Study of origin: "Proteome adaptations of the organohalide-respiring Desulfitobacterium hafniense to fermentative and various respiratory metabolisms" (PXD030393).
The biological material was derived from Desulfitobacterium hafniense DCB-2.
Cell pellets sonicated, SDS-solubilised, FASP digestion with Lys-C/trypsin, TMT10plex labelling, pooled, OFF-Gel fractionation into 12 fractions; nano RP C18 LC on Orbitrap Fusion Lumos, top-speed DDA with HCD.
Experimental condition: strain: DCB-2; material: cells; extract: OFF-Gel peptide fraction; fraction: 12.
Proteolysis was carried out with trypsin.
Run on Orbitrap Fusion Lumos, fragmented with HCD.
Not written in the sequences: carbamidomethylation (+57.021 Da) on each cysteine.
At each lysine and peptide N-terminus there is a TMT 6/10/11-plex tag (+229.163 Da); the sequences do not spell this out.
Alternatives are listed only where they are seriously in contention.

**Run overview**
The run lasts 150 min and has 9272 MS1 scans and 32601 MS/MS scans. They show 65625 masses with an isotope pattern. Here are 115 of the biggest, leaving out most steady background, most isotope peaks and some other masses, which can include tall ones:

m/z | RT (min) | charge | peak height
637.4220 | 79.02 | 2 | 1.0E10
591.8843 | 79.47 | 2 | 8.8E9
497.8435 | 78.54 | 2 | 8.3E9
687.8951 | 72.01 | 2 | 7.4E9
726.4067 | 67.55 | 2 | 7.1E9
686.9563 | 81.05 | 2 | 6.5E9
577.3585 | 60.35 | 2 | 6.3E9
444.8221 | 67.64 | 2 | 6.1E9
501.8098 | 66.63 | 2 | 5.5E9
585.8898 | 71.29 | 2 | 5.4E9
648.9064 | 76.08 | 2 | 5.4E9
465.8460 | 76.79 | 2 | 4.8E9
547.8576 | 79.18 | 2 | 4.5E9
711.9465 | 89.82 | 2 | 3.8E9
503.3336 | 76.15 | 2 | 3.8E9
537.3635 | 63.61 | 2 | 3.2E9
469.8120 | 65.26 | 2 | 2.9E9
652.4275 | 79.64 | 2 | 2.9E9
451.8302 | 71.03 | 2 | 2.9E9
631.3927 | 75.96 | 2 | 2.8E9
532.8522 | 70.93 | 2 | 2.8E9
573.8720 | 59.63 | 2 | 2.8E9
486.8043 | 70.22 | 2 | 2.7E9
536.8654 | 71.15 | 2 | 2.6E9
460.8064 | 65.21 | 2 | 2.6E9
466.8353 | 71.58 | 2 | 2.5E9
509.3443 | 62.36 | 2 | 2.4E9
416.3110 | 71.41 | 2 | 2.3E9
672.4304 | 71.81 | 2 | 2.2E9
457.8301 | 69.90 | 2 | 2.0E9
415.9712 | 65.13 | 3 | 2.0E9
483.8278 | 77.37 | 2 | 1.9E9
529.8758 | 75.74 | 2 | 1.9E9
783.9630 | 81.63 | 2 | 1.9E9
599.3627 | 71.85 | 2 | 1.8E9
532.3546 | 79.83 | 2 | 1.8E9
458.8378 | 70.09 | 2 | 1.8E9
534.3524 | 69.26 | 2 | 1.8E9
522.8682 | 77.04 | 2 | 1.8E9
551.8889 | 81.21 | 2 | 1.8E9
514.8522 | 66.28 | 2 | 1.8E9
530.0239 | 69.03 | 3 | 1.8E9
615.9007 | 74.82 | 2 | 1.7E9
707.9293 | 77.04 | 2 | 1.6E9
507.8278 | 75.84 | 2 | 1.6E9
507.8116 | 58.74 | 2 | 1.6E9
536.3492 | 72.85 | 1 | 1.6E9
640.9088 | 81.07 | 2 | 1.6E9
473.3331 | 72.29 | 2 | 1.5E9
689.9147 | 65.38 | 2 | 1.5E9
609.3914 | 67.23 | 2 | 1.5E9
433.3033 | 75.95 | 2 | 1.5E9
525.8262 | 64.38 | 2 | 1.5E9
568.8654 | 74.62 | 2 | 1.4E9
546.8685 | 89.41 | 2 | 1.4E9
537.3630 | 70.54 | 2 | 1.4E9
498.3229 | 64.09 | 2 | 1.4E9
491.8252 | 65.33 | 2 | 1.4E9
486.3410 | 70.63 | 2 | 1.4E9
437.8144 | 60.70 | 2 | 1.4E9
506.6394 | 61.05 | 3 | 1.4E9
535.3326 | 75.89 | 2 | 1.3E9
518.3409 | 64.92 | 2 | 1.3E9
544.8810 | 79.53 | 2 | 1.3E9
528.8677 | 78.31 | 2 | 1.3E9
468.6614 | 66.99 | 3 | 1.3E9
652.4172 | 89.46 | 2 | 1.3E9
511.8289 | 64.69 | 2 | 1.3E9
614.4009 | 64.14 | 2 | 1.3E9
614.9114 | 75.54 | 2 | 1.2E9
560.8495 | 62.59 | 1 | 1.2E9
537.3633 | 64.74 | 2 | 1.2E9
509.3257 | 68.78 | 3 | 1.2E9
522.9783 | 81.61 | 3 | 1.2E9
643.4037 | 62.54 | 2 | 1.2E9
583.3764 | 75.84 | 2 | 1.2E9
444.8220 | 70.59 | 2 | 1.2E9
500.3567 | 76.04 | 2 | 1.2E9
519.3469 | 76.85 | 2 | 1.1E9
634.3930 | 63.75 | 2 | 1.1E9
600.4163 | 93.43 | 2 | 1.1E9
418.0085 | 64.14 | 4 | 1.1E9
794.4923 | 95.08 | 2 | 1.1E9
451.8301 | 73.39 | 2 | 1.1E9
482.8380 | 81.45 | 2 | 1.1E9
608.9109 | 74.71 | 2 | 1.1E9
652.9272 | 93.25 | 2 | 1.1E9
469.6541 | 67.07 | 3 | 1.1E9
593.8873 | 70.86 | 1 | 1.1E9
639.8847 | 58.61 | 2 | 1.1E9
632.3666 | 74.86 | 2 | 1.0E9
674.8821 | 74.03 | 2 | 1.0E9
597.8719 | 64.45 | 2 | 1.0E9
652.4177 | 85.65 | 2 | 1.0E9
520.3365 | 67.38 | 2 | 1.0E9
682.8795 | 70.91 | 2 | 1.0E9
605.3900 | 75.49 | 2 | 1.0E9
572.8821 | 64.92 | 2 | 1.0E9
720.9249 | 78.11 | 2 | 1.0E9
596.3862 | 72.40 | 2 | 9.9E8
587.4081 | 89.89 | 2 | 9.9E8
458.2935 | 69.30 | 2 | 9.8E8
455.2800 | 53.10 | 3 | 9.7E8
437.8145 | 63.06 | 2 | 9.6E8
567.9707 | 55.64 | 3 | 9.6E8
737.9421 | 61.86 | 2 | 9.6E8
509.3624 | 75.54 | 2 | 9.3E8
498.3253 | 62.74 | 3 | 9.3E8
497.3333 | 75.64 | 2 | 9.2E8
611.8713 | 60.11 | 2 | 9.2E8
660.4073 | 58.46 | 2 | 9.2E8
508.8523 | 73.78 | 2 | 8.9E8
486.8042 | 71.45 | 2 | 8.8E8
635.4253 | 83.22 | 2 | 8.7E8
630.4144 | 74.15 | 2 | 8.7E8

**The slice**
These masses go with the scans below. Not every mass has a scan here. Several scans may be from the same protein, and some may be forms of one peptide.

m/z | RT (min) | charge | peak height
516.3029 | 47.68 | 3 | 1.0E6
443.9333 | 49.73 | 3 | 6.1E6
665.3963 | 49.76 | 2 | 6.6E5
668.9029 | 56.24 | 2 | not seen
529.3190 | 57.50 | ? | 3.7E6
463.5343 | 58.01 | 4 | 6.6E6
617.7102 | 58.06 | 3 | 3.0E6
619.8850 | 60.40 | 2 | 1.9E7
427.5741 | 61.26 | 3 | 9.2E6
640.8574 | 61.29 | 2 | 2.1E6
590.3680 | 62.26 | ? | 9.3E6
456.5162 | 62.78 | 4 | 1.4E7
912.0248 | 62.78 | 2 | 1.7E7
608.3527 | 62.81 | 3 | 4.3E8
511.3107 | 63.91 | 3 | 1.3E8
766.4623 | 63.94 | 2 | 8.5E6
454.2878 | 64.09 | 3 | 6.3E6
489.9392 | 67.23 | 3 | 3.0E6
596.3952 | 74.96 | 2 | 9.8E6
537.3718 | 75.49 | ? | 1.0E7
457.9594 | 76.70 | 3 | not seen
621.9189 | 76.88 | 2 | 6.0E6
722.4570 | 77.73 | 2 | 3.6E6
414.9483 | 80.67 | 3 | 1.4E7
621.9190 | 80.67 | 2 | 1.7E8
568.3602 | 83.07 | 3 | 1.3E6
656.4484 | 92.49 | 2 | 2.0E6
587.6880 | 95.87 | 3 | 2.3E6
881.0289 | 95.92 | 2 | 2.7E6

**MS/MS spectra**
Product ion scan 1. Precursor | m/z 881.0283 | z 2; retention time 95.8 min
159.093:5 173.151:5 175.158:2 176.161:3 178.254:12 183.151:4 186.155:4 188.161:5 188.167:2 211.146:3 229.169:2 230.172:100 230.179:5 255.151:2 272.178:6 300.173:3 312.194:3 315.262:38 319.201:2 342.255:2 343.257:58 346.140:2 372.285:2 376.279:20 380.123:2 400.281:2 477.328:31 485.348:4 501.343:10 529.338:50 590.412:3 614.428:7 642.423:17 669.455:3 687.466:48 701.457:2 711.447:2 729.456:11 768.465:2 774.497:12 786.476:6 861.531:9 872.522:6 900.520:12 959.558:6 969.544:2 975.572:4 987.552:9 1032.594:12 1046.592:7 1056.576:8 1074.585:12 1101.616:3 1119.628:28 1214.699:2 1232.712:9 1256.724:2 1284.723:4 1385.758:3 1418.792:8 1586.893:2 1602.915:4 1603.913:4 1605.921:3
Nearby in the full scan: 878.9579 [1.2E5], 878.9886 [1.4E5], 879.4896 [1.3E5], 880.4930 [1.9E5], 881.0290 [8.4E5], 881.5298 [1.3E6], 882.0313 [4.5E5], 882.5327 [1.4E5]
Leading candidate: IWISGNSSPITK
Match confidence: firm
Also possible: none close
Protein: Bacterial Pleckstrin homology domain-containing protein (Dhaf_2968, B8FYR8)
Peak labels: {"immonium W": 159.093, "PI-CO internal": 183.151, "PI internal": 211.146, "cleaved tag": 230.172, "WI-CO internal": 272.178, "WI internal": 300.173, "PIT internal": 312.194, "a1": 315.262, "b1": 343.257, "SGNS internal": 346.140, "y1": 376.279, "y2": 477.328, "a2": 501.343, "b2": 529.338, "y3": 590.412, "a3": 614.428, "b3": 642.423, "y4-H2O": 669.455, "y4": 687.466, "a4": 701.457, "b4-H2O": 711.447, "b4": 729.456, "b5-H2O": 768.465, "y5": 774.497, "b5": 786.476, "y6": 861.531, "a6": 872.522, "b6": 900.520, "a7": 959.558, "b7-H2O": 969.544, "y7": 975.572, "b7": 987.552, "y8": 1032.594, "a8": 1046.592, "b8-H2O": 1056.576, "b8": 1074.585, "y9-H2O": 1101.616, "y9": 1119.628, "y10-H2O": 1214.699, "y10": 1232.712, "a10": 1256.724, "b10": 1284.723, "y11": 1418.792}

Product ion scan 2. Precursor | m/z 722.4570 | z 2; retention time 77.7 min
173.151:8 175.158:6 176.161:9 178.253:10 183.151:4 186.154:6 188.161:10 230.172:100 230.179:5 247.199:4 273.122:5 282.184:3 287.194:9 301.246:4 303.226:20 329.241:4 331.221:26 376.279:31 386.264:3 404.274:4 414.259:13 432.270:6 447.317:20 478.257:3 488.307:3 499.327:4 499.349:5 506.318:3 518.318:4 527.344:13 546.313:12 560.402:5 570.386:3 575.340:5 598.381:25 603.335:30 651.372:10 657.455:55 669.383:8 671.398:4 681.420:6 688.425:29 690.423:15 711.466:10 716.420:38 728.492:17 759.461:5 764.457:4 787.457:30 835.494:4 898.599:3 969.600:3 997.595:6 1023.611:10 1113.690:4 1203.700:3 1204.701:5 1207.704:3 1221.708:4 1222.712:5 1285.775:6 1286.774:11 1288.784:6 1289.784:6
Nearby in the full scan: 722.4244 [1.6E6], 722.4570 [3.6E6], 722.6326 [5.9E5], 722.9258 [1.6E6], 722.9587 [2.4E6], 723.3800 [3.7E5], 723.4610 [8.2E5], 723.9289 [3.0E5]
Leading candidate: TTNGLAPLAK
Match confidence: firm
Also possible: none close
Protein: Glyceraldehyde-3-phosphate dehydrogenase (Dhaf_2756, B8FWG9)
Peak labels: {"cleaved tag": 230.172, "TNG internal": 273.122, "LAP internal": 282.184, "a1": 303.226, "b1": 331.221, "y1": 376.279, "a2": 404.274, "b2-H2O": 414.259, "b2": 432.270, "y2": 447.317, "a3": 518.318, "b3": 546.313, "y3": 560.402, "a4": 575.340, "b4": 603.335, "y4": 657.455, "a5": 688.425, "y5-NH3": 711.466, "b5": 716.420, "y5": 728.492, "a6": 759.461, "b6": 787.457, "y7": 898.599, "a8": 969.600, "b8": 997.595, "y9": 1113.690}

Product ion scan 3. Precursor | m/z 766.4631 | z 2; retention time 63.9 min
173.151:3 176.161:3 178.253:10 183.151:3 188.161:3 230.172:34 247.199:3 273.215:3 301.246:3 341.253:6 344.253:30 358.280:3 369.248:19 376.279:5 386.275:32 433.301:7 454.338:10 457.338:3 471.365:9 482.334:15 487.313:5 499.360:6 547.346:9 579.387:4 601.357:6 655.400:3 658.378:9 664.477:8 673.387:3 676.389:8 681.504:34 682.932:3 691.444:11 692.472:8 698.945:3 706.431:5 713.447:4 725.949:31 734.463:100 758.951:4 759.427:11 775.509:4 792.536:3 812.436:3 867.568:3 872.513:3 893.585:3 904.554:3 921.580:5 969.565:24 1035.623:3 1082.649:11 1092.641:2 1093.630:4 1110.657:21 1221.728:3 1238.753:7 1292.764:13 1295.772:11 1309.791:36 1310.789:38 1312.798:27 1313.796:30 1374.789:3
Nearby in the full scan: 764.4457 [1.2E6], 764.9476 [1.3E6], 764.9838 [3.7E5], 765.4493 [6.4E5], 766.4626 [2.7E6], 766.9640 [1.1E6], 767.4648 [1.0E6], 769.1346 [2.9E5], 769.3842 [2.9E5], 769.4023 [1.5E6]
Leading candidate: RLPIM[Oxidation]ENGK
Match confidence: firm
Also possible: none close
Protein: Putative signal transduction protein with CBS domains (Dhaf_1032, B8FZL8)
Peak labels: {"cleaved tag": 230.172, "a1": 358.280, "y1": 376.279, "b1": 386.275, "y2": 433.301, "a2": 471.365, "b2-NH3": 482.334, "b2": 499.360, "y3": 547.346, "b3-NH3": 579.387, "y4-H2O": 658.378, "y4": 676.389, "b4-NH3": 692.472, "p-CH4SO^2": 734.463, "y5-CH4SO": 759.427, "b5-CH4SO": 792.536, "y6-CH4SO": 872.513, "b6-CH4SO": 921.580, "y7-CH4SO": 969.565, "b7-CH4SO": 1035.623, "y8-CH4SO": 1082.649, "b8-CH4SO": 1092.641}

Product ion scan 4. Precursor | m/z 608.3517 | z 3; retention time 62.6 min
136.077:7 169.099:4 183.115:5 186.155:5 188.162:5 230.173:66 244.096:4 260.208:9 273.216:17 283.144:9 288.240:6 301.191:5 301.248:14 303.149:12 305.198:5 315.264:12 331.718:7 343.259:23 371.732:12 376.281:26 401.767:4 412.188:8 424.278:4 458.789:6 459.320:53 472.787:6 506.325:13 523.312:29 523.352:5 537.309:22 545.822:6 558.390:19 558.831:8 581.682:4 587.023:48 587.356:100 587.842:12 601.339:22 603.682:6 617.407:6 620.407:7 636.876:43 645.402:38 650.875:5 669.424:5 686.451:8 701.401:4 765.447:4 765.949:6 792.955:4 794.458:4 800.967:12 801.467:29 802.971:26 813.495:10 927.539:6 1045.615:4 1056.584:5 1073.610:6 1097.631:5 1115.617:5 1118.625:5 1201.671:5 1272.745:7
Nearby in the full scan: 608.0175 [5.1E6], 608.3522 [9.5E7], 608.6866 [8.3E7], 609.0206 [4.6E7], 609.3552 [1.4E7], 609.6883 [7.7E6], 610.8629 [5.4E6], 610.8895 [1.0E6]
Leading candidate: LYRPANEQVM[Oxidation]K
Match confidence: firm
Also possible: none close
Protein: Large ribosomal subunit protein bL20 (rplT, B8FZK2)
Peak labels: {"immonium Y": 136.077, "cleaved tag": 230.173, "PAN internal": 283.144, "a1": 315.264, "b3^2": 331.718, "b1": 343.259, "b4-NH3^2": 371.732, "y1": 376.281, "PANE internal": 412.188, "y2-CH4SO": 459.320, "b6^2": 472.787, "b2": 506.325, "b7^2": 537.309, "y3-CH4SO": 558.390, "p-CH4SO^3": 587.023, "p-CH4SO^3 isotope": 587.356, "b8^2": 601.339, "b3-NH3": 645.402, "b9^2": 650.875, "y4-CH4SO": 686.451, "b5-NH3": 813.495, "b6-NH3": 927.539, "a7": 1045.615, "b7-NH3": 1056.584, "b7": 1073.610, "y8-CH4SO": 1097.631, "b8": 1201.671}

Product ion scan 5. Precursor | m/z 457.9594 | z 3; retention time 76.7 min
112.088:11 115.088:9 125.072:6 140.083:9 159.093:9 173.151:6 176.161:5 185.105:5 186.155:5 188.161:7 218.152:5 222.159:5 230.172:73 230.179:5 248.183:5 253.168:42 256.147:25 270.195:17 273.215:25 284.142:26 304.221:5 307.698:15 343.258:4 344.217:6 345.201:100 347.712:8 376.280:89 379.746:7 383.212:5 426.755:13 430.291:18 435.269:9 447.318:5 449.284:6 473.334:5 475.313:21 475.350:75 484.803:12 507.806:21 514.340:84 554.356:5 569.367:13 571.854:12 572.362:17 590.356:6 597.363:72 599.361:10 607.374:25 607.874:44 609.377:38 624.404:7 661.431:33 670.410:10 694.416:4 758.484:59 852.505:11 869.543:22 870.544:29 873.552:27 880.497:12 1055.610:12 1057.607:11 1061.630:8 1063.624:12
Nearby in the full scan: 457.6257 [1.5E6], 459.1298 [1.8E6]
Leading candidate: DIRPWVK
Match confidence: firm
Also possible: none close
Protein: Radical sam protein, putative (Dhaf_4340, B8FUS5)
Peak labels: {"immonium R-NH3": 112.088, "immonium W": 159.093, "cleaved tag": 230.172, "PW-CO internal": 256.147, "IR internal": 270.195, "PW internal": 284.142, "b3^2": 307.698, "b1": 345.201, "b4-NH3^2": 347.712, "y1": 376.280, "y4^2": 379.746, "PWV internal": 383.212, "a2": 430.291, "y5-NH3^2": 449.284, "y2": 475.350, "y6^2": 514.340, "b3-NH3": 597.363, "y3": 661.431, "b4-NH3": 694.416, "y4": 758.484, "b5-NH3": 880.497}

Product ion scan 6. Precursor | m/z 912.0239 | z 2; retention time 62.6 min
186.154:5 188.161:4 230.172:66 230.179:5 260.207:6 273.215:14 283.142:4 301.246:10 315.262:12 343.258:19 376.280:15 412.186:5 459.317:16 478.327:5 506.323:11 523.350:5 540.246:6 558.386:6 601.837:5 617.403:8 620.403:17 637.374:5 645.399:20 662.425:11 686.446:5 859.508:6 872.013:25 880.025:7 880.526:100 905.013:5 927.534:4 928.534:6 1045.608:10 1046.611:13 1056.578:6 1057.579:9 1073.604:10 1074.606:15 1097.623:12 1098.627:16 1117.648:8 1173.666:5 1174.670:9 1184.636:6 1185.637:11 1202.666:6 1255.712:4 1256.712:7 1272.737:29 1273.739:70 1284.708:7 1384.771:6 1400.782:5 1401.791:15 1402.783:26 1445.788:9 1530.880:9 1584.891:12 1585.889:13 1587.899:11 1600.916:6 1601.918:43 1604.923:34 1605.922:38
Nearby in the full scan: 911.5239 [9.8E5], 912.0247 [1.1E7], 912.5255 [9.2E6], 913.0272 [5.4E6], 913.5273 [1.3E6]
Same neutral mass as scan 4, in a different charge state and at about the same time. Shared peaks include that scan's b1, b2, b7 and y1.
Leading candidate: LYRPANEQVM[Oxidation]K
Match confidence: good
Also possible: none close
Protein: Large ribosomal subunit protein bL20 (rplT, B8FZK2)
Peak labels: {"cleaved tag": 230.172, "a1": 315.262, "b1": 343.258, "y1": 376.280, "y2-CH4SO": 459.317, "a2": 478.327, "b2": 506.323, "y3-CH4SO": 558.386, "b3-NH3": 645.399, "b3": 662.425, "y4-CH4SO": 686.446, "p-CH4SO^2": 880.025, "b6-NH3": 927.534, "a7": 1045.608, "a7 isotope": 1046.611, "b7-NH3": 1056.578, "b7": 1073.604, "y8-CH4SO": 1097.623, "y8-CH4SO isotope": 1098.627, "b8-NH3": 1184.636}

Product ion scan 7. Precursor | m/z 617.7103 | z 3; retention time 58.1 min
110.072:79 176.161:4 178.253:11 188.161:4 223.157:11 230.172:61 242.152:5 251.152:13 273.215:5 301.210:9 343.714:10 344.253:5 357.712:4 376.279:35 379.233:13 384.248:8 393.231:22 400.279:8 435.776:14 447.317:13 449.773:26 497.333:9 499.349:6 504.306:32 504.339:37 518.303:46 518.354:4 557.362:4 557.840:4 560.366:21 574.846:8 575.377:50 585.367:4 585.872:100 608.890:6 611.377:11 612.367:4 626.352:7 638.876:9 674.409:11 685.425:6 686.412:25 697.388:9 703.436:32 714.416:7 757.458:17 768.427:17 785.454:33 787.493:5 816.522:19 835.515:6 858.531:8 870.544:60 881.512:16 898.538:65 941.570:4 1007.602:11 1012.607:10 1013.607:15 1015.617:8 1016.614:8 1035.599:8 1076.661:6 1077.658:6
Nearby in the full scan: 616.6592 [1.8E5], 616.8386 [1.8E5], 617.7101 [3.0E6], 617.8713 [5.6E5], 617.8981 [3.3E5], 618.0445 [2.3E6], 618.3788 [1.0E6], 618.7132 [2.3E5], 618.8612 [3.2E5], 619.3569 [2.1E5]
Leading candidate: REQAALHLQAGAK
Match confidence: firm
Also possible: none close
Protein: Glyceraldehyde-3-phosphate dehydrogenase (Dhaf_2756, B8FWG9)
Peak labels: {"immonium H": 110.072, "LH-CO internal": 223.157, "cleaved tag": 230.172, "LQ internal": 242.152, "LH internal": 251.152, "b4^2": 357.712, "y1": 376.279, "b5^2": 393.231, "y2": 447.317, "b6^2": 449.773, "y3": 504.339, "b7^2": 518.303, "y4-H2O": 557.362, "b8^2": 574.846, "y4": 575.377, "b3-NH3": 626.352, "b9^2": 638.876, "y5-NH3": 686.412, "b4-NH3": 697.388, "y5": 703.436, "b4": 714.416, "a5": 757.458, "b5-NH3": 768.427, "b5": 785.454, "y6": 816.522, "a6": 870.544, "b6-NH3": 881.512, "b6": 898.538, "a7": 1007.602, "b7": 1035.599}

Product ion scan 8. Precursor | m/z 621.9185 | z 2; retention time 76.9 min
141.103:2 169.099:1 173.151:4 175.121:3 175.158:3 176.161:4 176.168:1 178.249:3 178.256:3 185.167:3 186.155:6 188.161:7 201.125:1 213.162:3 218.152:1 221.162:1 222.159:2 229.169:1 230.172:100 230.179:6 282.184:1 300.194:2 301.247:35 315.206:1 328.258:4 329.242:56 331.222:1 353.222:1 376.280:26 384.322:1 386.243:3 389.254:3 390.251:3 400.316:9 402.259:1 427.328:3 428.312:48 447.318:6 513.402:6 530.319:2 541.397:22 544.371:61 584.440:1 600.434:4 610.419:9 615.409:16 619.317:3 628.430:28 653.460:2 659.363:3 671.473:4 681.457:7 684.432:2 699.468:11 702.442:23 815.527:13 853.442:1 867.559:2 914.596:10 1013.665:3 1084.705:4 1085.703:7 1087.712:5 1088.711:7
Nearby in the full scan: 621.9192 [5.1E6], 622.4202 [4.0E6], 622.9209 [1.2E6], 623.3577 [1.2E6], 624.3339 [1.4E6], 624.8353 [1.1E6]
Leading candidate: VVISAPAK
Match confidence: firm
Also possible: none close
Protein: a variant or close relative of Glyceraldehyde-3-phosphate dehydrogenase (Dhaf_2756, B8FWG9)
Peak labels: {"AP-CO internal": 141.103, "AP internal": 169.099, "VI-CO internal": 185.167, "IS internal": 201.125, "VI internal": 213.162, "cleaved tag": 230.172, "VIS-H2O internal": 282.184, "VIS internal": 300.194, "a1": 301.247, "b1": 329.242, "y1": 376.280, "a2": 400.316, "b2": 428.312, "y2": 447.318, "a3": 513.402, "b3": 541.397, "y3": 544.371, "a4": 600.434, "b4-H2O": 610.419, "y4": 615.409, "b4": 628.430, "a5": 671.473, "b5-H2O": 681.457, "y5-H2O": 684.432, "b5": 699.468, "y5": 702.442, "y6": 815.527, "b7": 867.559, "y7": 914.596}

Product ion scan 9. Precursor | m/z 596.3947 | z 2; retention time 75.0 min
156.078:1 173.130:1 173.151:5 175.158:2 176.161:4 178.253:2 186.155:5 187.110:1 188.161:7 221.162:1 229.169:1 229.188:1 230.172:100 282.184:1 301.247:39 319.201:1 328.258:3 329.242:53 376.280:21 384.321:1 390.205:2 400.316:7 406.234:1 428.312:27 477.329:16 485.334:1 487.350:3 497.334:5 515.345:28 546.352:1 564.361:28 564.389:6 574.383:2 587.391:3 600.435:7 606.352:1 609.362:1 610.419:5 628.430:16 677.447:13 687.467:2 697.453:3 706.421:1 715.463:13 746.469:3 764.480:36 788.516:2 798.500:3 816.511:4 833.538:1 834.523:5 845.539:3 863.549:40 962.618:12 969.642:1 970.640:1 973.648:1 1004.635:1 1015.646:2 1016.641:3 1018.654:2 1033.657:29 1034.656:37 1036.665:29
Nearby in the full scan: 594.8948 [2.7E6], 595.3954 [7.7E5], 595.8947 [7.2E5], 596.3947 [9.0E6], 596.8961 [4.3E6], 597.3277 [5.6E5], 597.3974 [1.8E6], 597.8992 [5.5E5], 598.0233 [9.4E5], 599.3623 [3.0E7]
Leading candidate: VVSLSTK
Match confidence: firm
Also possible: none close
Protein: UPF0758 protein Dhaf_4352 (Dhaf_4352, B8FVF5)
Peak labels: {"VS internal": 187.110, "cleaved tag": 230.172, "a1": 301.247, "b1": 329.242, "y1": 376.280, "a2": 400.316, "b2": 428.312, "y2": 477.329, "a3": 487.350, "b3-H2O": 497.334, "b3": 515.345, "y3-H2O": 546.352, "y3": 564.361, "p-H2O^2": 587.391, "a4": 600.435, "b4-H2O": 610.419, "b4": 628.430, "y4": 677.447, "a5": 687.467, "b5-H2O": 697.453, "b5": 715.463, "y5-H2O": 746.469, "y5": 764.480, "a6": 788.516, "b6-H2O": 798.500, "b6": 816.511, "y6-H2O": 845.539, "y6": 863.549}

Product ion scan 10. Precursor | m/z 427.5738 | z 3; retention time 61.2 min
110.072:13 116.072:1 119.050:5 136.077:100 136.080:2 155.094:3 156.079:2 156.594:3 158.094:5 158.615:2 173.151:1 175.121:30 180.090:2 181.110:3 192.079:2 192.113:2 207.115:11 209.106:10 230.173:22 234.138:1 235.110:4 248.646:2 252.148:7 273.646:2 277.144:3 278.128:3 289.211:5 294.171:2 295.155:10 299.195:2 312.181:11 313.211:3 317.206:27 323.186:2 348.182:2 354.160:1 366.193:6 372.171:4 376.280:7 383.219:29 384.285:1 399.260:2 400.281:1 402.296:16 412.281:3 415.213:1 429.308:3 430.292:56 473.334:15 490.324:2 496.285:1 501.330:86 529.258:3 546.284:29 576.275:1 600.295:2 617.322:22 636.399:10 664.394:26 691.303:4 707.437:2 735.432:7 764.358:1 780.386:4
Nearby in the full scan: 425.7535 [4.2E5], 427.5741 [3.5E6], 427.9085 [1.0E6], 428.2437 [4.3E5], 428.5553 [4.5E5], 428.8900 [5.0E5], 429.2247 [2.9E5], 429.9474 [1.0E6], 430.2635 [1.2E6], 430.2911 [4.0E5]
Leading candidate: SLAYAYAHR
Match confidence: firm
Also possible: none close
Protein: Large ribosomal subunit protein bL20 (rplT, B8FZK2)
Peak labels: {"immonium H": 110.072, "immonium Y": 136.077, "y2^2": 156.594, "y1-NH3": 158.094, "y1": 175.121, "AH-CO internal": 181.110, "y3^2": 192.113, "AY-CO internal": 207.115, "AH internal": 209.106, "cleaved tag": 230.173, "AY internal": 235.110, "y4^2": 273.646, "a1": 289.211, "y2-H2O": 294.171, "y2-NH3": 295.155, "y2": 312.181, "b1": 317.206, "y3-NH3": 366.193, "YAH internal": 372.171, "y3": 383.219, "a2": 402.296, "b2-H2O": 412.281, "b2": 430.292, "a3": 473.334, "b3": 501.330, "y4-NH3": 529.258, "y4": 546.284, "y5-NH3": 600.295, "y5": 617.322, "a4": 636.399, "b4": 664.394, "a5": 707.437, "b5": 735.432, "y6": 780.386}

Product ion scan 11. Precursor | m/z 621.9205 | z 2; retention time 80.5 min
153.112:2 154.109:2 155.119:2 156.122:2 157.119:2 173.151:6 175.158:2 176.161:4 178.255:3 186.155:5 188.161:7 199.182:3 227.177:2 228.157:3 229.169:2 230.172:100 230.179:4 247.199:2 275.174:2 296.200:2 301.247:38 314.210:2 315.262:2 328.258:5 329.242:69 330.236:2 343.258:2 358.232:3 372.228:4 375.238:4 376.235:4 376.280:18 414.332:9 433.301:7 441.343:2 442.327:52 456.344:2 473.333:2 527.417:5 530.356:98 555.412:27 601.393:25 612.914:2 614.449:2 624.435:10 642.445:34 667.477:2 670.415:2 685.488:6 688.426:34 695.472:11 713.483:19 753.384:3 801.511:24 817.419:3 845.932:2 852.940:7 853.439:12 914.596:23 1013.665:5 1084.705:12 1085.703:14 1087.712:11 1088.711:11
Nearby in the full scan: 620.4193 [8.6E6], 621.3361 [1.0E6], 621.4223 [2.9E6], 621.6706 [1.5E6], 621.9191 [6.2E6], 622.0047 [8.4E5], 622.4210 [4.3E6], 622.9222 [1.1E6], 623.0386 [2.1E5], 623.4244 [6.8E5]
Leading candidate: VIISAPGK
Match confidence: firm
Also possible: none close
Protein: Glyceraldehyde-3-phosphate dehydrogenase (Dhaf_2756, B8FWG9)
Peak labels: {"II-CO internal": 199.182, "II internal": 227.177, "cleaved tag": 230.172, "IIS-H2O internal": 296.200, "a1": 301.247, "IIS internal": 314.210, "b1": 329.242, "y1": 376.280, "a2": 414.332, "y2": 433.301, "b2": 442.327, "a3": 527.417, "y3": 530.356, "b3": 555.412, "y4": 601.393, "p-H2O^2": 612.914, "a4": 614.449, "b4-H2O": 624.435, "b4": 642.445, "y5-H2O": 670.415, "a5": 685.488, "y5": 688.426, "b5-H2O": 695.472, "b5": 713.483, "y6": 801.511, "y7": 914.596}

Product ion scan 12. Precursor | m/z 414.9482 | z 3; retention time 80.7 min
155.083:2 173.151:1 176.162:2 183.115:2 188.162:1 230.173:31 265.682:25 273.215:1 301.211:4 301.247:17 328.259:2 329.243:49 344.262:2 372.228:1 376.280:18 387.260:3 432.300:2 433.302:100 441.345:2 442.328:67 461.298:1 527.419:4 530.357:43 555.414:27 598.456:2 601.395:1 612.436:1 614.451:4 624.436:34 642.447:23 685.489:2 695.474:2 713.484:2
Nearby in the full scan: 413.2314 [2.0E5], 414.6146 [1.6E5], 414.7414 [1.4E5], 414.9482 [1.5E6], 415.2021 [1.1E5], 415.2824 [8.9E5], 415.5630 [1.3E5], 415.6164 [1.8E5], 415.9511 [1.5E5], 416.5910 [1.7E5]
The same neutral mass as scan 11, at another charge and at about the same time. Recurring here: that scan's b2, b3, b4, b5, y1, y2, y3 and y4.
Leading candidate: VIISAPGK
Match confidence: firm
Also possible: none close
Protein: Glyceraldehyde-3-phosphate dehydrogenase (Dhaf_2756, B8FWG9)
Peak labels: {"PG internal": 155.083, "cleaved tag": 230.173, "y3^2": 265.682, "a1": 301.247, "b1": 329.243, "y1": 376.280, "y2": 433.302, "b2": 442.328, "a3": 527.419, "y3": 530.357, "b3": 555.414, "y4": 601.395, "a4": 614.451, "b4-H2O": 624.436, "b4": 642.447, "a5": 685.489, "b5-H2O": 695.474, "b5": 713.484}

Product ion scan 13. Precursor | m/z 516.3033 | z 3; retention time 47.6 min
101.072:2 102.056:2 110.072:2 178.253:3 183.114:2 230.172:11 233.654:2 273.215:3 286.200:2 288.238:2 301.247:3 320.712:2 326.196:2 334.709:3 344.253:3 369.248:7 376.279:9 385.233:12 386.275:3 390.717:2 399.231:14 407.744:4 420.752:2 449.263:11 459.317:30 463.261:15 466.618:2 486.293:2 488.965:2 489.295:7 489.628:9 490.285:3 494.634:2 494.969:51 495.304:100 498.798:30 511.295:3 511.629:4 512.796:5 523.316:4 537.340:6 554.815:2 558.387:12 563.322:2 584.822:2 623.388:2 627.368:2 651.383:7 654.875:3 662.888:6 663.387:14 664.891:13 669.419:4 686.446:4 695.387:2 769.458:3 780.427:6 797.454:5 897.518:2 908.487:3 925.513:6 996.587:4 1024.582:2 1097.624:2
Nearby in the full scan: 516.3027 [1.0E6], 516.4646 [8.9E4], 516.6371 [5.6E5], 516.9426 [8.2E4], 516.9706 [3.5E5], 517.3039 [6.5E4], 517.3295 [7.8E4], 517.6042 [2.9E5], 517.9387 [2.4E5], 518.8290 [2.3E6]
Relative to scan 6, the neutral mass is about 276.15 Da lighter. Recurring here: scan 6's y1. Shifted by that mass: that scan's b3 to 386.275 (b1 here), b7 to 797.454 (b5 here).
Leading candidate: RPANEQVM[Oxidation]K
Match confidence: firm
Also possible: none close
Protein: Large ribosomal subunit protein bL20 (rplT, B8FZK2)
Peak labels: {"immonium Q": 101.072, "immonium E": 102.056, "cleaved tag": 230.172, "b2-NH3^2": 233.654, "b4-NH3^2": 326.196, "b4^2": 334.709, "y1": 376.279, "b1": 386.275, "b5-NH3^2": 390.717, "b5^2": 399.231, "y2-CH4SO": 459.317, "b6^2": 463.261, "p-CH4SO^3": 494.969, "b7^2": 512.796, "y2": 523.316, "b3-NH3": 537.340, "y3-CH4SO": 558.387, "b4-NH3": 651.383, "y4-CH4SO": 686.446, "a5": 769.458, "b5-NH3": 780.427, "b5": 797.454, "a6": 897.518, "b6-NH3": 908.487, "b6": 925.513, "a7": 996.587, "b7": 1024.582, "y8-CH4SO": 1097.624}

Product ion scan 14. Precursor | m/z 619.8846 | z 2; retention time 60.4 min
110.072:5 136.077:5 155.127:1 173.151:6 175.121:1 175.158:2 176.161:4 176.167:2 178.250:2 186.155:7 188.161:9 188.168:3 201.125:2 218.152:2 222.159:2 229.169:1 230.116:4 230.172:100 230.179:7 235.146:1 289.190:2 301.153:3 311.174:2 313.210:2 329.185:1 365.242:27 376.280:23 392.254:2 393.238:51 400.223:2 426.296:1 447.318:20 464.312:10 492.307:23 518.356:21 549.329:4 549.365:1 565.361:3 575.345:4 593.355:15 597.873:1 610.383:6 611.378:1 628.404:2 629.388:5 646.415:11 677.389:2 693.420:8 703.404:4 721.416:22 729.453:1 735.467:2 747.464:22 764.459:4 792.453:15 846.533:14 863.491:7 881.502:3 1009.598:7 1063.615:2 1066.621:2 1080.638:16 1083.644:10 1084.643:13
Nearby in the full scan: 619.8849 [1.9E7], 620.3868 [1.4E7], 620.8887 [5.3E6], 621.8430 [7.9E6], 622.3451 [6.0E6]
Leading candidate: YVTQAAK
Match confidence: firm
Also possible: none close
Protein: Radical sam protein, putative (Dhaf_4340, B8FUS5)
Peak labels: {"immonium Y": 136.077, "VT internal": 201.125, "TQ internal": 230.116, "cleaved tag": 230.172, "TQA internal": 301.153, "VTQ-H2O internal": 311.174, "VTQ internal": 329.185, "a1": 365.242, "y1": 376.280, "b1": 393.238, "VTQA internal": 400.223, "y2": 447.318, "a2": 464.312, "b2": 492.307, "y3": 518.356, "a3": 565.361, "b3-H2O": 575.345, "b3": 593.355, "y4-H2O": 628.404, "y4-NH3": 629.388, "y4": 646.415, "a4": 693.420, "b4-H2O": 703.404, "b4": 721.416, "y5-H2O": 729.453, "y5": 747.464, "a5": 764.459, "b5": 792.453, "y6": 846.533, "b6": 863.491}

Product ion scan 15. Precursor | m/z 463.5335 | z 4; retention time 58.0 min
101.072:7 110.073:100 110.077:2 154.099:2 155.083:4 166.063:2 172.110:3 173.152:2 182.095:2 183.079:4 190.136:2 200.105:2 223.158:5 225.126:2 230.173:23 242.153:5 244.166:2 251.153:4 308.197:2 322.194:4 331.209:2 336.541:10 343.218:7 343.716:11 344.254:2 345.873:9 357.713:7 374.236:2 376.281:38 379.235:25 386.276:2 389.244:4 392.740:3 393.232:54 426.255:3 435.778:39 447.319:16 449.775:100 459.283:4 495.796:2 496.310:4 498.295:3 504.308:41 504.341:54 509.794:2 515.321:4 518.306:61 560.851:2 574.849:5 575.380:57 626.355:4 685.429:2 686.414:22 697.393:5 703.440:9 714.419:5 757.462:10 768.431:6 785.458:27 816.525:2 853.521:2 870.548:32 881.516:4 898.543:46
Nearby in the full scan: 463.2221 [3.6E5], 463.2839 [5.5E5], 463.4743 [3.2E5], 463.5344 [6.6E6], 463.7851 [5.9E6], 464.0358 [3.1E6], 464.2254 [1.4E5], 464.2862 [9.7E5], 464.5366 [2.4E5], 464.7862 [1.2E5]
Same neutral mass as scan 7, at another charge and at about the same time. Shared peaks include that scan's b7^2, b8^2, y1, y2, y3, y4, y5 and y6.
Leading candidate: REQAALHLQAGAK
Match confidence: firm
Also possible: none close
Protein: Glyceraldehyde-3-phosphate dehydrogenase (Dhaf_2756, B8FWG9)
Peak labels: {"immonium Q": 101.072, "immonium H": 110.073, "QA-CO internal": 172.110, "QA internal": 200.105, "LH-CO internal": 223.158, "cleaved tag": 230.173, "LQ internal": 242.153, "LH internal": 251.153, "b3^2": 322.194, "b7^3": 345.873, "b4^2": 357.713, "y1": 376.281, "b1": 386.276, "b5^2": 393.232, "b9^3": 426.255, "y2": 447.319, "b6^2": 449.775, "p-NH3^4": 459.283, "b2-NH3": 498.295, "y3": 504.341, "b7-NH3^2": 509.794, "b2": 515.321, "b7^2": 518.306, "y9-NH3^2": 560.851, "b8^2": 574.849, "y4": 575.380, "b3-NH3": 626.355, "y5-NH3": 686.414, "b4-NH3": 697.393, "y5": 703.440, "b4": 714.419, "a5": 757.462, "b5-NH3": 768.431, "b5": 785.458, "y6": 816.525, "a6": 870.548, "b6-NH3": 881.516, "b6": 898.543}

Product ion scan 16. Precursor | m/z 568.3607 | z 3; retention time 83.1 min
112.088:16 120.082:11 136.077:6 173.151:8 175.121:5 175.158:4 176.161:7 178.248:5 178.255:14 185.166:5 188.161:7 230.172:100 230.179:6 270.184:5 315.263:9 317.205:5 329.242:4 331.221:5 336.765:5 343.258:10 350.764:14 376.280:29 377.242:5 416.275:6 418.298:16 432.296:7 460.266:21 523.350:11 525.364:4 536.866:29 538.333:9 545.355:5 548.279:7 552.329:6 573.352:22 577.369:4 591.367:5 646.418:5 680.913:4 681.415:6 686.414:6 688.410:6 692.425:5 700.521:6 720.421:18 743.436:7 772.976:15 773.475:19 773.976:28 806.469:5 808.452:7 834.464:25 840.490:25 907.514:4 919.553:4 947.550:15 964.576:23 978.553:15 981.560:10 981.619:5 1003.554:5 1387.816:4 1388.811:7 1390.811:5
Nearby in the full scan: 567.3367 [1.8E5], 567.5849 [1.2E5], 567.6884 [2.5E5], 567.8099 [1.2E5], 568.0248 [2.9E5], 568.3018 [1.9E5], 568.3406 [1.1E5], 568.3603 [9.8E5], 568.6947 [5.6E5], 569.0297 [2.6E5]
Leading candidate: IKYPGYFK
Match confidence: firm
Also possible: none close
Protein: Hemerythrin-like metal-binding protein (Dhaf_0183, B8FZG8)
Peak labels: {"immonium F": 120.082, "immonium Y": 136.077, "cleaved tag": 230.172, "a1": 315.263, "b1": 343.258, "b2^2": 350.764, "y1": 376.280, "b3^2": 432.296, "y2": 523.350, "y7^2": 680.913, "y7^2 isotope": 681.415, "y3": 686.414, "b2": 700.521, "y4": 743.436, "y5": 840.490, "y6": 1003.554}

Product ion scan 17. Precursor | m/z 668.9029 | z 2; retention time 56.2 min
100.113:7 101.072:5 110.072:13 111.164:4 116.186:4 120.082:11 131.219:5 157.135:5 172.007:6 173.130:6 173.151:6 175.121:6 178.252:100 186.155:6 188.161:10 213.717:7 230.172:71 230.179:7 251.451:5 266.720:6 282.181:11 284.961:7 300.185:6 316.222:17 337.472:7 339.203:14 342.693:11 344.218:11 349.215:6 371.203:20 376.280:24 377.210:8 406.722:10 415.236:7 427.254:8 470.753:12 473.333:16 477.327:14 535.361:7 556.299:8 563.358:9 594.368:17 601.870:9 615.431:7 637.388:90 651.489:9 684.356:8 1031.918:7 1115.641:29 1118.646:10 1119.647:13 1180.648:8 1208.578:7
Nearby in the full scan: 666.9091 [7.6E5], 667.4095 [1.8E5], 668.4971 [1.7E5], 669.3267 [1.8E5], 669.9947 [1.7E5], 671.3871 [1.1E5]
Leading candidate: no peptide assigned

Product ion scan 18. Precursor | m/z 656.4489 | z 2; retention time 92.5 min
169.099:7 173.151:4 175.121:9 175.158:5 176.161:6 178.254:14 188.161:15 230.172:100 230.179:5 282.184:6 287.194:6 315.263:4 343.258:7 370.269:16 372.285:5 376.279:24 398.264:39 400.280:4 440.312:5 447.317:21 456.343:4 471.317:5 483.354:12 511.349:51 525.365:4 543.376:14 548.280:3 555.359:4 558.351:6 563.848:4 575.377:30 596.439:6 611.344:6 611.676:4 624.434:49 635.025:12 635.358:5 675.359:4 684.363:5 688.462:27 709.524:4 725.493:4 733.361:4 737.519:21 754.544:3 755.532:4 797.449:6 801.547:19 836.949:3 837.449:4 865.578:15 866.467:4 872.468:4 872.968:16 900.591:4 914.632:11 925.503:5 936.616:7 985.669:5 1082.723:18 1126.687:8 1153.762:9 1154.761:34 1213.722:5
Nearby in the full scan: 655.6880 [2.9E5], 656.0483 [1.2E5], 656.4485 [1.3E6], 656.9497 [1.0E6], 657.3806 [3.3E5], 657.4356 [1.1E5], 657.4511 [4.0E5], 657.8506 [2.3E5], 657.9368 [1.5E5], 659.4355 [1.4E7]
Leading candidate: PALLIQAK
Match confidence: firm
Also possible: none close
Protein: Dimethylsulfoxide reductase, chain B (Dhaf_1949, B8FR74)
Peak labels: {"cleaved tag": 230.172, "a2": 370.269, "y1": 376.279, "b2": 398.264, "y2": 447.317, "a3": 483.354, "b3": 511.349, "y3-NH3": 558.351, "y3": 575.377, "a4": 596.439, "b4": 624.434, "y4": 688.462, "a5": 709.524, "b5": 737.519, "y5": 801.547, "b6": 865.578, "y6": 914.632, "b7": 936.616, "y7": 985.669}

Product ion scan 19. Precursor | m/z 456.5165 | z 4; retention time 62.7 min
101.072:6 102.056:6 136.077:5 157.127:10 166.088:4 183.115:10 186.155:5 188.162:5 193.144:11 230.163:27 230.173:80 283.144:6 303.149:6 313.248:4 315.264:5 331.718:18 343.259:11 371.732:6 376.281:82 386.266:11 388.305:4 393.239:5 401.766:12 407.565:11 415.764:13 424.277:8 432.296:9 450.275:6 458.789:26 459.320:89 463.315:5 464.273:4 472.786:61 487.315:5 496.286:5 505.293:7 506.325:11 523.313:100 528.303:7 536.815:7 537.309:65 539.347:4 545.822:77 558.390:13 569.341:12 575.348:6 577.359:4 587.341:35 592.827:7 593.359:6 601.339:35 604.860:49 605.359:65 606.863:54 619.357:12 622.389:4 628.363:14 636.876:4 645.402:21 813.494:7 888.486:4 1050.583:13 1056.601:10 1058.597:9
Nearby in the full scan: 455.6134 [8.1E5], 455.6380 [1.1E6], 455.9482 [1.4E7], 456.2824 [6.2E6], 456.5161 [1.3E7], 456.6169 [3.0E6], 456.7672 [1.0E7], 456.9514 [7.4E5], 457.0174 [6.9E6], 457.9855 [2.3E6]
Same neutral mass as scan 4, in a different charge state and at about the same time. The peaks in common include scan 4's b1, b2, b3^2, b6^2, b7^2, b8^2 and y1.
Leading candidate: LYRPANEQVM[Oxidation]K
Match confidence: firm
Also possible: none close
Protein: Large ribosomal subunit protein bL20 (rplT, B8FZK2)
Peak labels: {"immonium Q": 101.072, "immonium E": 102.056, "immonium Y": 136.077, "cleaved tag": 230.173, "PAN internal": 283.144, "a1": 315.264, "b3^2": 331.718, "b1": 343.259, "b4-NH3^2": 371.732, "y1": 376.281, "b5^2": 415.764, "y2-CH4SO": 459.320, "b6-NH3^2": 464.273, "b6^2": 472.786, "b2": 506.325, "b7-H2O^2": 528.303, "b7^2": 537.309, "y3-CH4SO": 558.390, "b8-NH3^2": 592.827, "b8^2": 601.339, "y3-NH3": 605.359, "y3": 622.389, "b3-NH3": 645.402, "b5-NH3": 813.494}

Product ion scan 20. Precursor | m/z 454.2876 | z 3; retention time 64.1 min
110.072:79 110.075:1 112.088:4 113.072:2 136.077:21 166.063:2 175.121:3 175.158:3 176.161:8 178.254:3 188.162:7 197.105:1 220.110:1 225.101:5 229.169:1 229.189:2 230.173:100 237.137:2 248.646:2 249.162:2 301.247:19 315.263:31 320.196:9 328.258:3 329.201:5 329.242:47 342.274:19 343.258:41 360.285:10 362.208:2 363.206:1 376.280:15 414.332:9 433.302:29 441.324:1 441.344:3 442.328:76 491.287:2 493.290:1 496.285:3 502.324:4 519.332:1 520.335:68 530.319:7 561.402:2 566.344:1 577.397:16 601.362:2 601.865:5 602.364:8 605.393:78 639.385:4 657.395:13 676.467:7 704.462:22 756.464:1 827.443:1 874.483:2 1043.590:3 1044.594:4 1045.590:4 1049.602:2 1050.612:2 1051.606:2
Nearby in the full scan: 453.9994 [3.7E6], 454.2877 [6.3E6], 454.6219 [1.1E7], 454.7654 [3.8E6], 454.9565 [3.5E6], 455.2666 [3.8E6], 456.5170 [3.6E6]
Leading candidate: VIYVHSGK
Match confidence: firm
Also possible: none close
Protein: Transcriptional regulator, Crp/Fnr family (Dhaf_2618, B8FVD5)
Peak labels: {"immonium H": 110.072, "immonium Y": 136.077, "HS-CO internal": 197.105, "HS internal": 225.101, "cleaved tag": 230.173, "VH internal": 237.137, "a1": 301.247, "y4-H2O^2": 320.196, "y4^2": 329.201, "b1": 329.242, "y1": 376.280, "a2": 414.332, "y2": 433.302, "b2": 442.328, "b7^2": 493.290, "y3-H2O": 502.324, "y3": 520.335, "a3": 577.397, "b3": 605.393, "y4-H2O": 639.385, "y4": 657.395, "a4": 676.467, "b4": 704.462, "y5": 756.464}

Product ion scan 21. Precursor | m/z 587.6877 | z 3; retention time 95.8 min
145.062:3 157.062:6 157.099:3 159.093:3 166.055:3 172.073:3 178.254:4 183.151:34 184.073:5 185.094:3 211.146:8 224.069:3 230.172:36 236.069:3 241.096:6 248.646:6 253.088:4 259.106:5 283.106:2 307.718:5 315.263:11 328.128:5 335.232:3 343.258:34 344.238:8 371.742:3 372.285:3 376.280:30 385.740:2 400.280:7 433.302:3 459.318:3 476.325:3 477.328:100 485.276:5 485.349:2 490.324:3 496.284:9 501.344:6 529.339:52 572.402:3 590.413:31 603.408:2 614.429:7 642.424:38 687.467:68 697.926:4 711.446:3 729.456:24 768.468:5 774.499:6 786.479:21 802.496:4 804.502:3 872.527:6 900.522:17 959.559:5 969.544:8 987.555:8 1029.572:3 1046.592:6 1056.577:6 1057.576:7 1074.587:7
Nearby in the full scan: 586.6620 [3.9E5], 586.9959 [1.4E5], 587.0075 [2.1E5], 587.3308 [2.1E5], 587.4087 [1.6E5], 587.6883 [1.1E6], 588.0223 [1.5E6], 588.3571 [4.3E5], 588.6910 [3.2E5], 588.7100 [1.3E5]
The same neutral mass as scan 1, in a different charge state and at about the same time. Shared peaks include scan 1's b6, b7, b8, y1, y2, y3, y4 and y5.
Leading candidate: IWISGNSSPITK
Match confidence: firm
Also possible: none close
Protein: Bacterial Pleckstrin homology domain-containing protein (Dhaf_2968, B8FYR8)
Peak labels: {"SG internal": 145.062, "SP-CO internal": 157.099, "immonium W": 159.093, "GN internal": 172.073, "PI-CO internal": 183.151, "SP internal": 185.094, "PI internal": 211.146, "cleaved tag": 230.172, "SGN-H2O internal": 241.096, "SGN internal": 259.106, "a1": 315.263, "y4-H2O^2": 335.232, "b1": 343.258, "y4^2": 344.238, "y1": 376.280, "y2-H2O": 459.318, "y2": 477.328, "a2": 501.344, "b2": 529.339, "y3-H2O": 572.402, "y3": 590.413, "a3": 614.429, "b3": 642.424, "y4": 687.467, "b4-H2O": 711.446, "b4": 729.456, "b5-H2O": 768.468, "y5": 774.499, "b5": 786.479, "a6": 872.527, "b6": 900.522, "a7": 959.559, "b7-H2O": 969.544, "b7": 987.555, "a8": 1046.592, "b8-H2O": 1056.577, "b8-H2O isotope": 1057.576, "b8": 1074.587}

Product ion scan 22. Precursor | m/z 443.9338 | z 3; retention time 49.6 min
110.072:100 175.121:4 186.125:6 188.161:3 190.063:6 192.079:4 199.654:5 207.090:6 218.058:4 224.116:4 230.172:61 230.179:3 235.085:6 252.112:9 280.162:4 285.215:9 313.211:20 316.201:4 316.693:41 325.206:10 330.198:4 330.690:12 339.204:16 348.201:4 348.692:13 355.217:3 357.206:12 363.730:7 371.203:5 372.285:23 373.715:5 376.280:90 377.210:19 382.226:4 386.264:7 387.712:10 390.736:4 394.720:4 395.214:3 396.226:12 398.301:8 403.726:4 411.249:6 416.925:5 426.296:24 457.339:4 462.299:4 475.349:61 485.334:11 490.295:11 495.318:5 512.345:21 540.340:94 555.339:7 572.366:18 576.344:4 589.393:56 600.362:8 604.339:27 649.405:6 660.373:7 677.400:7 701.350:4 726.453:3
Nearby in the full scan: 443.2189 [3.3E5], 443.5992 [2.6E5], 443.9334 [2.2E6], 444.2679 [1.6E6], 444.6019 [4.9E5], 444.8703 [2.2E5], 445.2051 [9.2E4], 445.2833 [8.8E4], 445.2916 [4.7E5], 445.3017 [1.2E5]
Leading candidate: M[Oxidation]INHNVK
Match confidence: firm
Also possible: none close
Protein: Putative signal transduction protein with CBS domains (Dhaf_1032, B8FZL8)
Peak labels: {"immonium H": 110.072, "NH-CO internal": 224.116, "cleaved tag": 230.172, "NH internal": 252.112, "y4-NH3^2": 355.217, "y4^2": 363.730, "b4^2": 371.203, "y1": 376.280, "b1": 377.210, "b2-CH4SO": 426.296, "y2-H2O": 457.339, "a2": 462.299, "y2": 475.349, "b2": 490.295, "b3-CH4SO": 540.340, "y3-NH3": 572.366, "a3": 576.344, "y3": 589.393, "b3": 604.339, "b4-CH4SO": 677.400, "y4": 726.453}

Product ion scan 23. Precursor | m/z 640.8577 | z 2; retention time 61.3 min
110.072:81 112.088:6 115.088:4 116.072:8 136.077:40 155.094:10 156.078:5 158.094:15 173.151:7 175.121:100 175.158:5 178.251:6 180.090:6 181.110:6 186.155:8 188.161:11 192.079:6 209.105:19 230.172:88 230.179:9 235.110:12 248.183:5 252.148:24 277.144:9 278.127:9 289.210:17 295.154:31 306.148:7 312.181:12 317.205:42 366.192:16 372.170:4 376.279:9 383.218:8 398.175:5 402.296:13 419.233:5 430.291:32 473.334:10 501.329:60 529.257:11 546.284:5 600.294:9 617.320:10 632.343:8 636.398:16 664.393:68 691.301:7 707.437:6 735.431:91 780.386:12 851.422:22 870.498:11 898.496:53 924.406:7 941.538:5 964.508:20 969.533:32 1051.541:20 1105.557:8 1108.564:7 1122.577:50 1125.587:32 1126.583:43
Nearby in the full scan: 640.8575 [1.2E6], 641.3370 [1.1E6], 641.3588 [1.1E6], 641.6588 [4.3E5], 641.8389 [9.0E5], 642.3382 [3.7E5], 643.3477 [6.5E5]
The same neutral mass as scan 10, at another charge and at about the same time. Shared peaks include that scan's b4, b5, y1, y2, y3, y4, y5 and y6.
Leading candidate: SLAYAYAHR
Match confidence: firm
Also possible: none close
Protein: Large ribosomal subunit protein bL20 (rplT, B8FZK2)
Peak labels: {"immonium H": 110.072, "immonium R-NH3": 112.088, "immonium Y": 136.077, "y1-NH3": 158.094, "y1": 175.121, "AH-CO internal": 181.110, "AH internal": 209.105, "cleaved tag": 230.172, "AY internal": 235.110, "a1": 289.210, "y2-NH3": 295.154, "AYA internal": 306.148, "y2": 312.181, "b1": 317.205, "y3-NH3": 366.192, "YAH internal": 372.170, "y3": 383.218, "YAY internal": 398.175, "a2": 402.296, "LAYA internal": 419.233, "b2": 430.291, "a3": 473.334, "b3": 501.329, "y4-NH3": 529.257, "y4": 546.284, "y5-NH3": 600.294, "y5": 617.320, "p-NH3^2": 632.343, "a4": 636.398, "b4": 664.393, "a5": 707.437, "b5": 735.431, "y6": 780.386, "y7": 851.422, "a6": 870.498, "b6": 898.496, "a7": 941.538, "y8": 964.508, "b7": 969.533}

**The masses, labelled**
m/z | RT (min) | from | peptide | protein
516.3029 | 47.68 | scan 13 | RPANEQVM[Oxidation]K | rplT
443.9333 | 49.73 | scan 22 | M[Oxidation]INHNVK | Putative signal transduction protein with CBS domains (B8FZL8)
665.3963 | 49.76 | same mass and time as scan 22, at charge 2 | M[Oxidation]INHNVK | Putative signal transduction protein with CBS domains (B8FZL8)
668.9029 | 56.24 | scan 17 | unlabelled | -
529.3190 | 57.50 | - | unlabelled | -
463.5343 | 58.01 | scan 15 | REQAALHLQAGAK | Glyceraldehyde-3-phosphate dehydrogenase (B8FWG9)
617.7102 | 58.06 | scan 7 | REQAALHLQAGAK | Glyceraldehyde-3-phosphate dehydrogenase (B8FWG9)
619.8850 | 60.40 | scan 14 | YVTQAAK | Radical sam protein, putative (B8FUS5)
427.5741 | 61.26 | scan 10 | SLAYAYAHR | rplT
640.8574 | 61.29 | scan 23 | SLAYAYAHR | rplT
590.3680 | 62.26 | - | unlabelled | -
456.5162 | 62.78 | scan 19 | LYRPANEQVM[Oxidation]K | rplT
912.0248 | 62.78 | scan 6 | LYRPANEQVM[Oxidation]K | rplT
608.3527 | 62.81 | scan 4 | LYRPANEQVM[Oxidation]K | rplT
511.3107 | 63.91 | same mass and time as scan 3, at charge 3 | RLPIM[Oxidation]ENGK | Putative signal transduction protein with CBS domains (B8FZL8)
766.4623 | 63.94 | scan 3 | RLPIM[Oxidation]ENGK | Putative signal transduction protein with CBS domains (B8FZL8)
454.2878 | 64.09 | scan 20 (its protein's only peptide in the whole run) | VIYVHSGK | Transcriptional regulator, Crp/Fnr family (B8FVD5) (rests on one peptide)
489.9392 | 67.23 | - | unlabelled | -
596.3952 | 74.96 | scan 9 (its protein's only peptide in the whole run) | VVSLSTK | Dhaf_4352 (rests on one peptide)
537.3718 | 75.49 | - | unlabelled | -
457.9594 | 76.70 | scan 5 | DIRPWVK | Radical sam protein, putative (B8FUS5)
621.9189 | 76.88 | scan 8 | VVISAPAK | a variant or close relative of Glyceraldehyde-3-phosphate dehydrogenase (B8FWG9)
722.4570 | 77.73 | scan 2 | TTNGLAPLAK | Glyceraldehyde-3-phosphate dehydrogenase (B8FWG9)
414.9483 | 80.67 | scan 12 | VIISAPGK | Glyceraldehyde-3-phosphate dehydrogenase (B8FWG9)
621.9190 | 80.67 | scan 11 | VIISAPGK | Glyceraldehyde-3-phosphate dehydrogenase (B8FWG9)
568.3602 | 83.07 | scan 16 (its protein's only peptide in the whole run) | IKYPGYFK | Hemerythrin-like metal-binding protein (B8FZG8) (rests on one peptide)
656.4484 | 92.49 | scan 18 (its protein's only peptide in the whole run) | PALLIQAK | Dimethylsulfoxide reductase, chain B (B8FR74) (rests on one peptide)
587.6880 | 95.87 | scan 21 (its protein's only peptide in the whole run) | IWISGNSSPITK | Bacterial Pleckstrin homology domain-containing protein (B8FYR8) (rests on one peptide)
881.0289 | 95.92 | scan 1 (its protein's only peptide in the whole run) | IWISGNSSPITK | Bacterial Pleckstrin homology domain-containing protein (B8FYR8) (rests on one peptide)

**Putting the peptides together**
- Scans 2, 7, 8, 11, 12 and 15: 4 peptides of Glyceraldehyde-3-phosphate dehydrogenase (Dhaf_2756, B8FWG9) or of its close relatives.
- Scans 3 and 22: 2 peptides of Putative signal transduction protein with CBS domains (Dhaf_1032, B8FZL8). These scans cover residues 117-132 of its 149 residues.
- Scans 4, 6, 10, 13, 19 and 23: 3 peptides of Large ribosomal subunit protein bL20 (rplT, B8FZK2). These scans cover residues 31-50 of its 120 residues.
- Scans 5 and 14: 2 peptides of Radical sam protein, putative (Dhaf_4340, B8FUS5). These scans cover residues 100-106 and 159-165 of its 237 residues.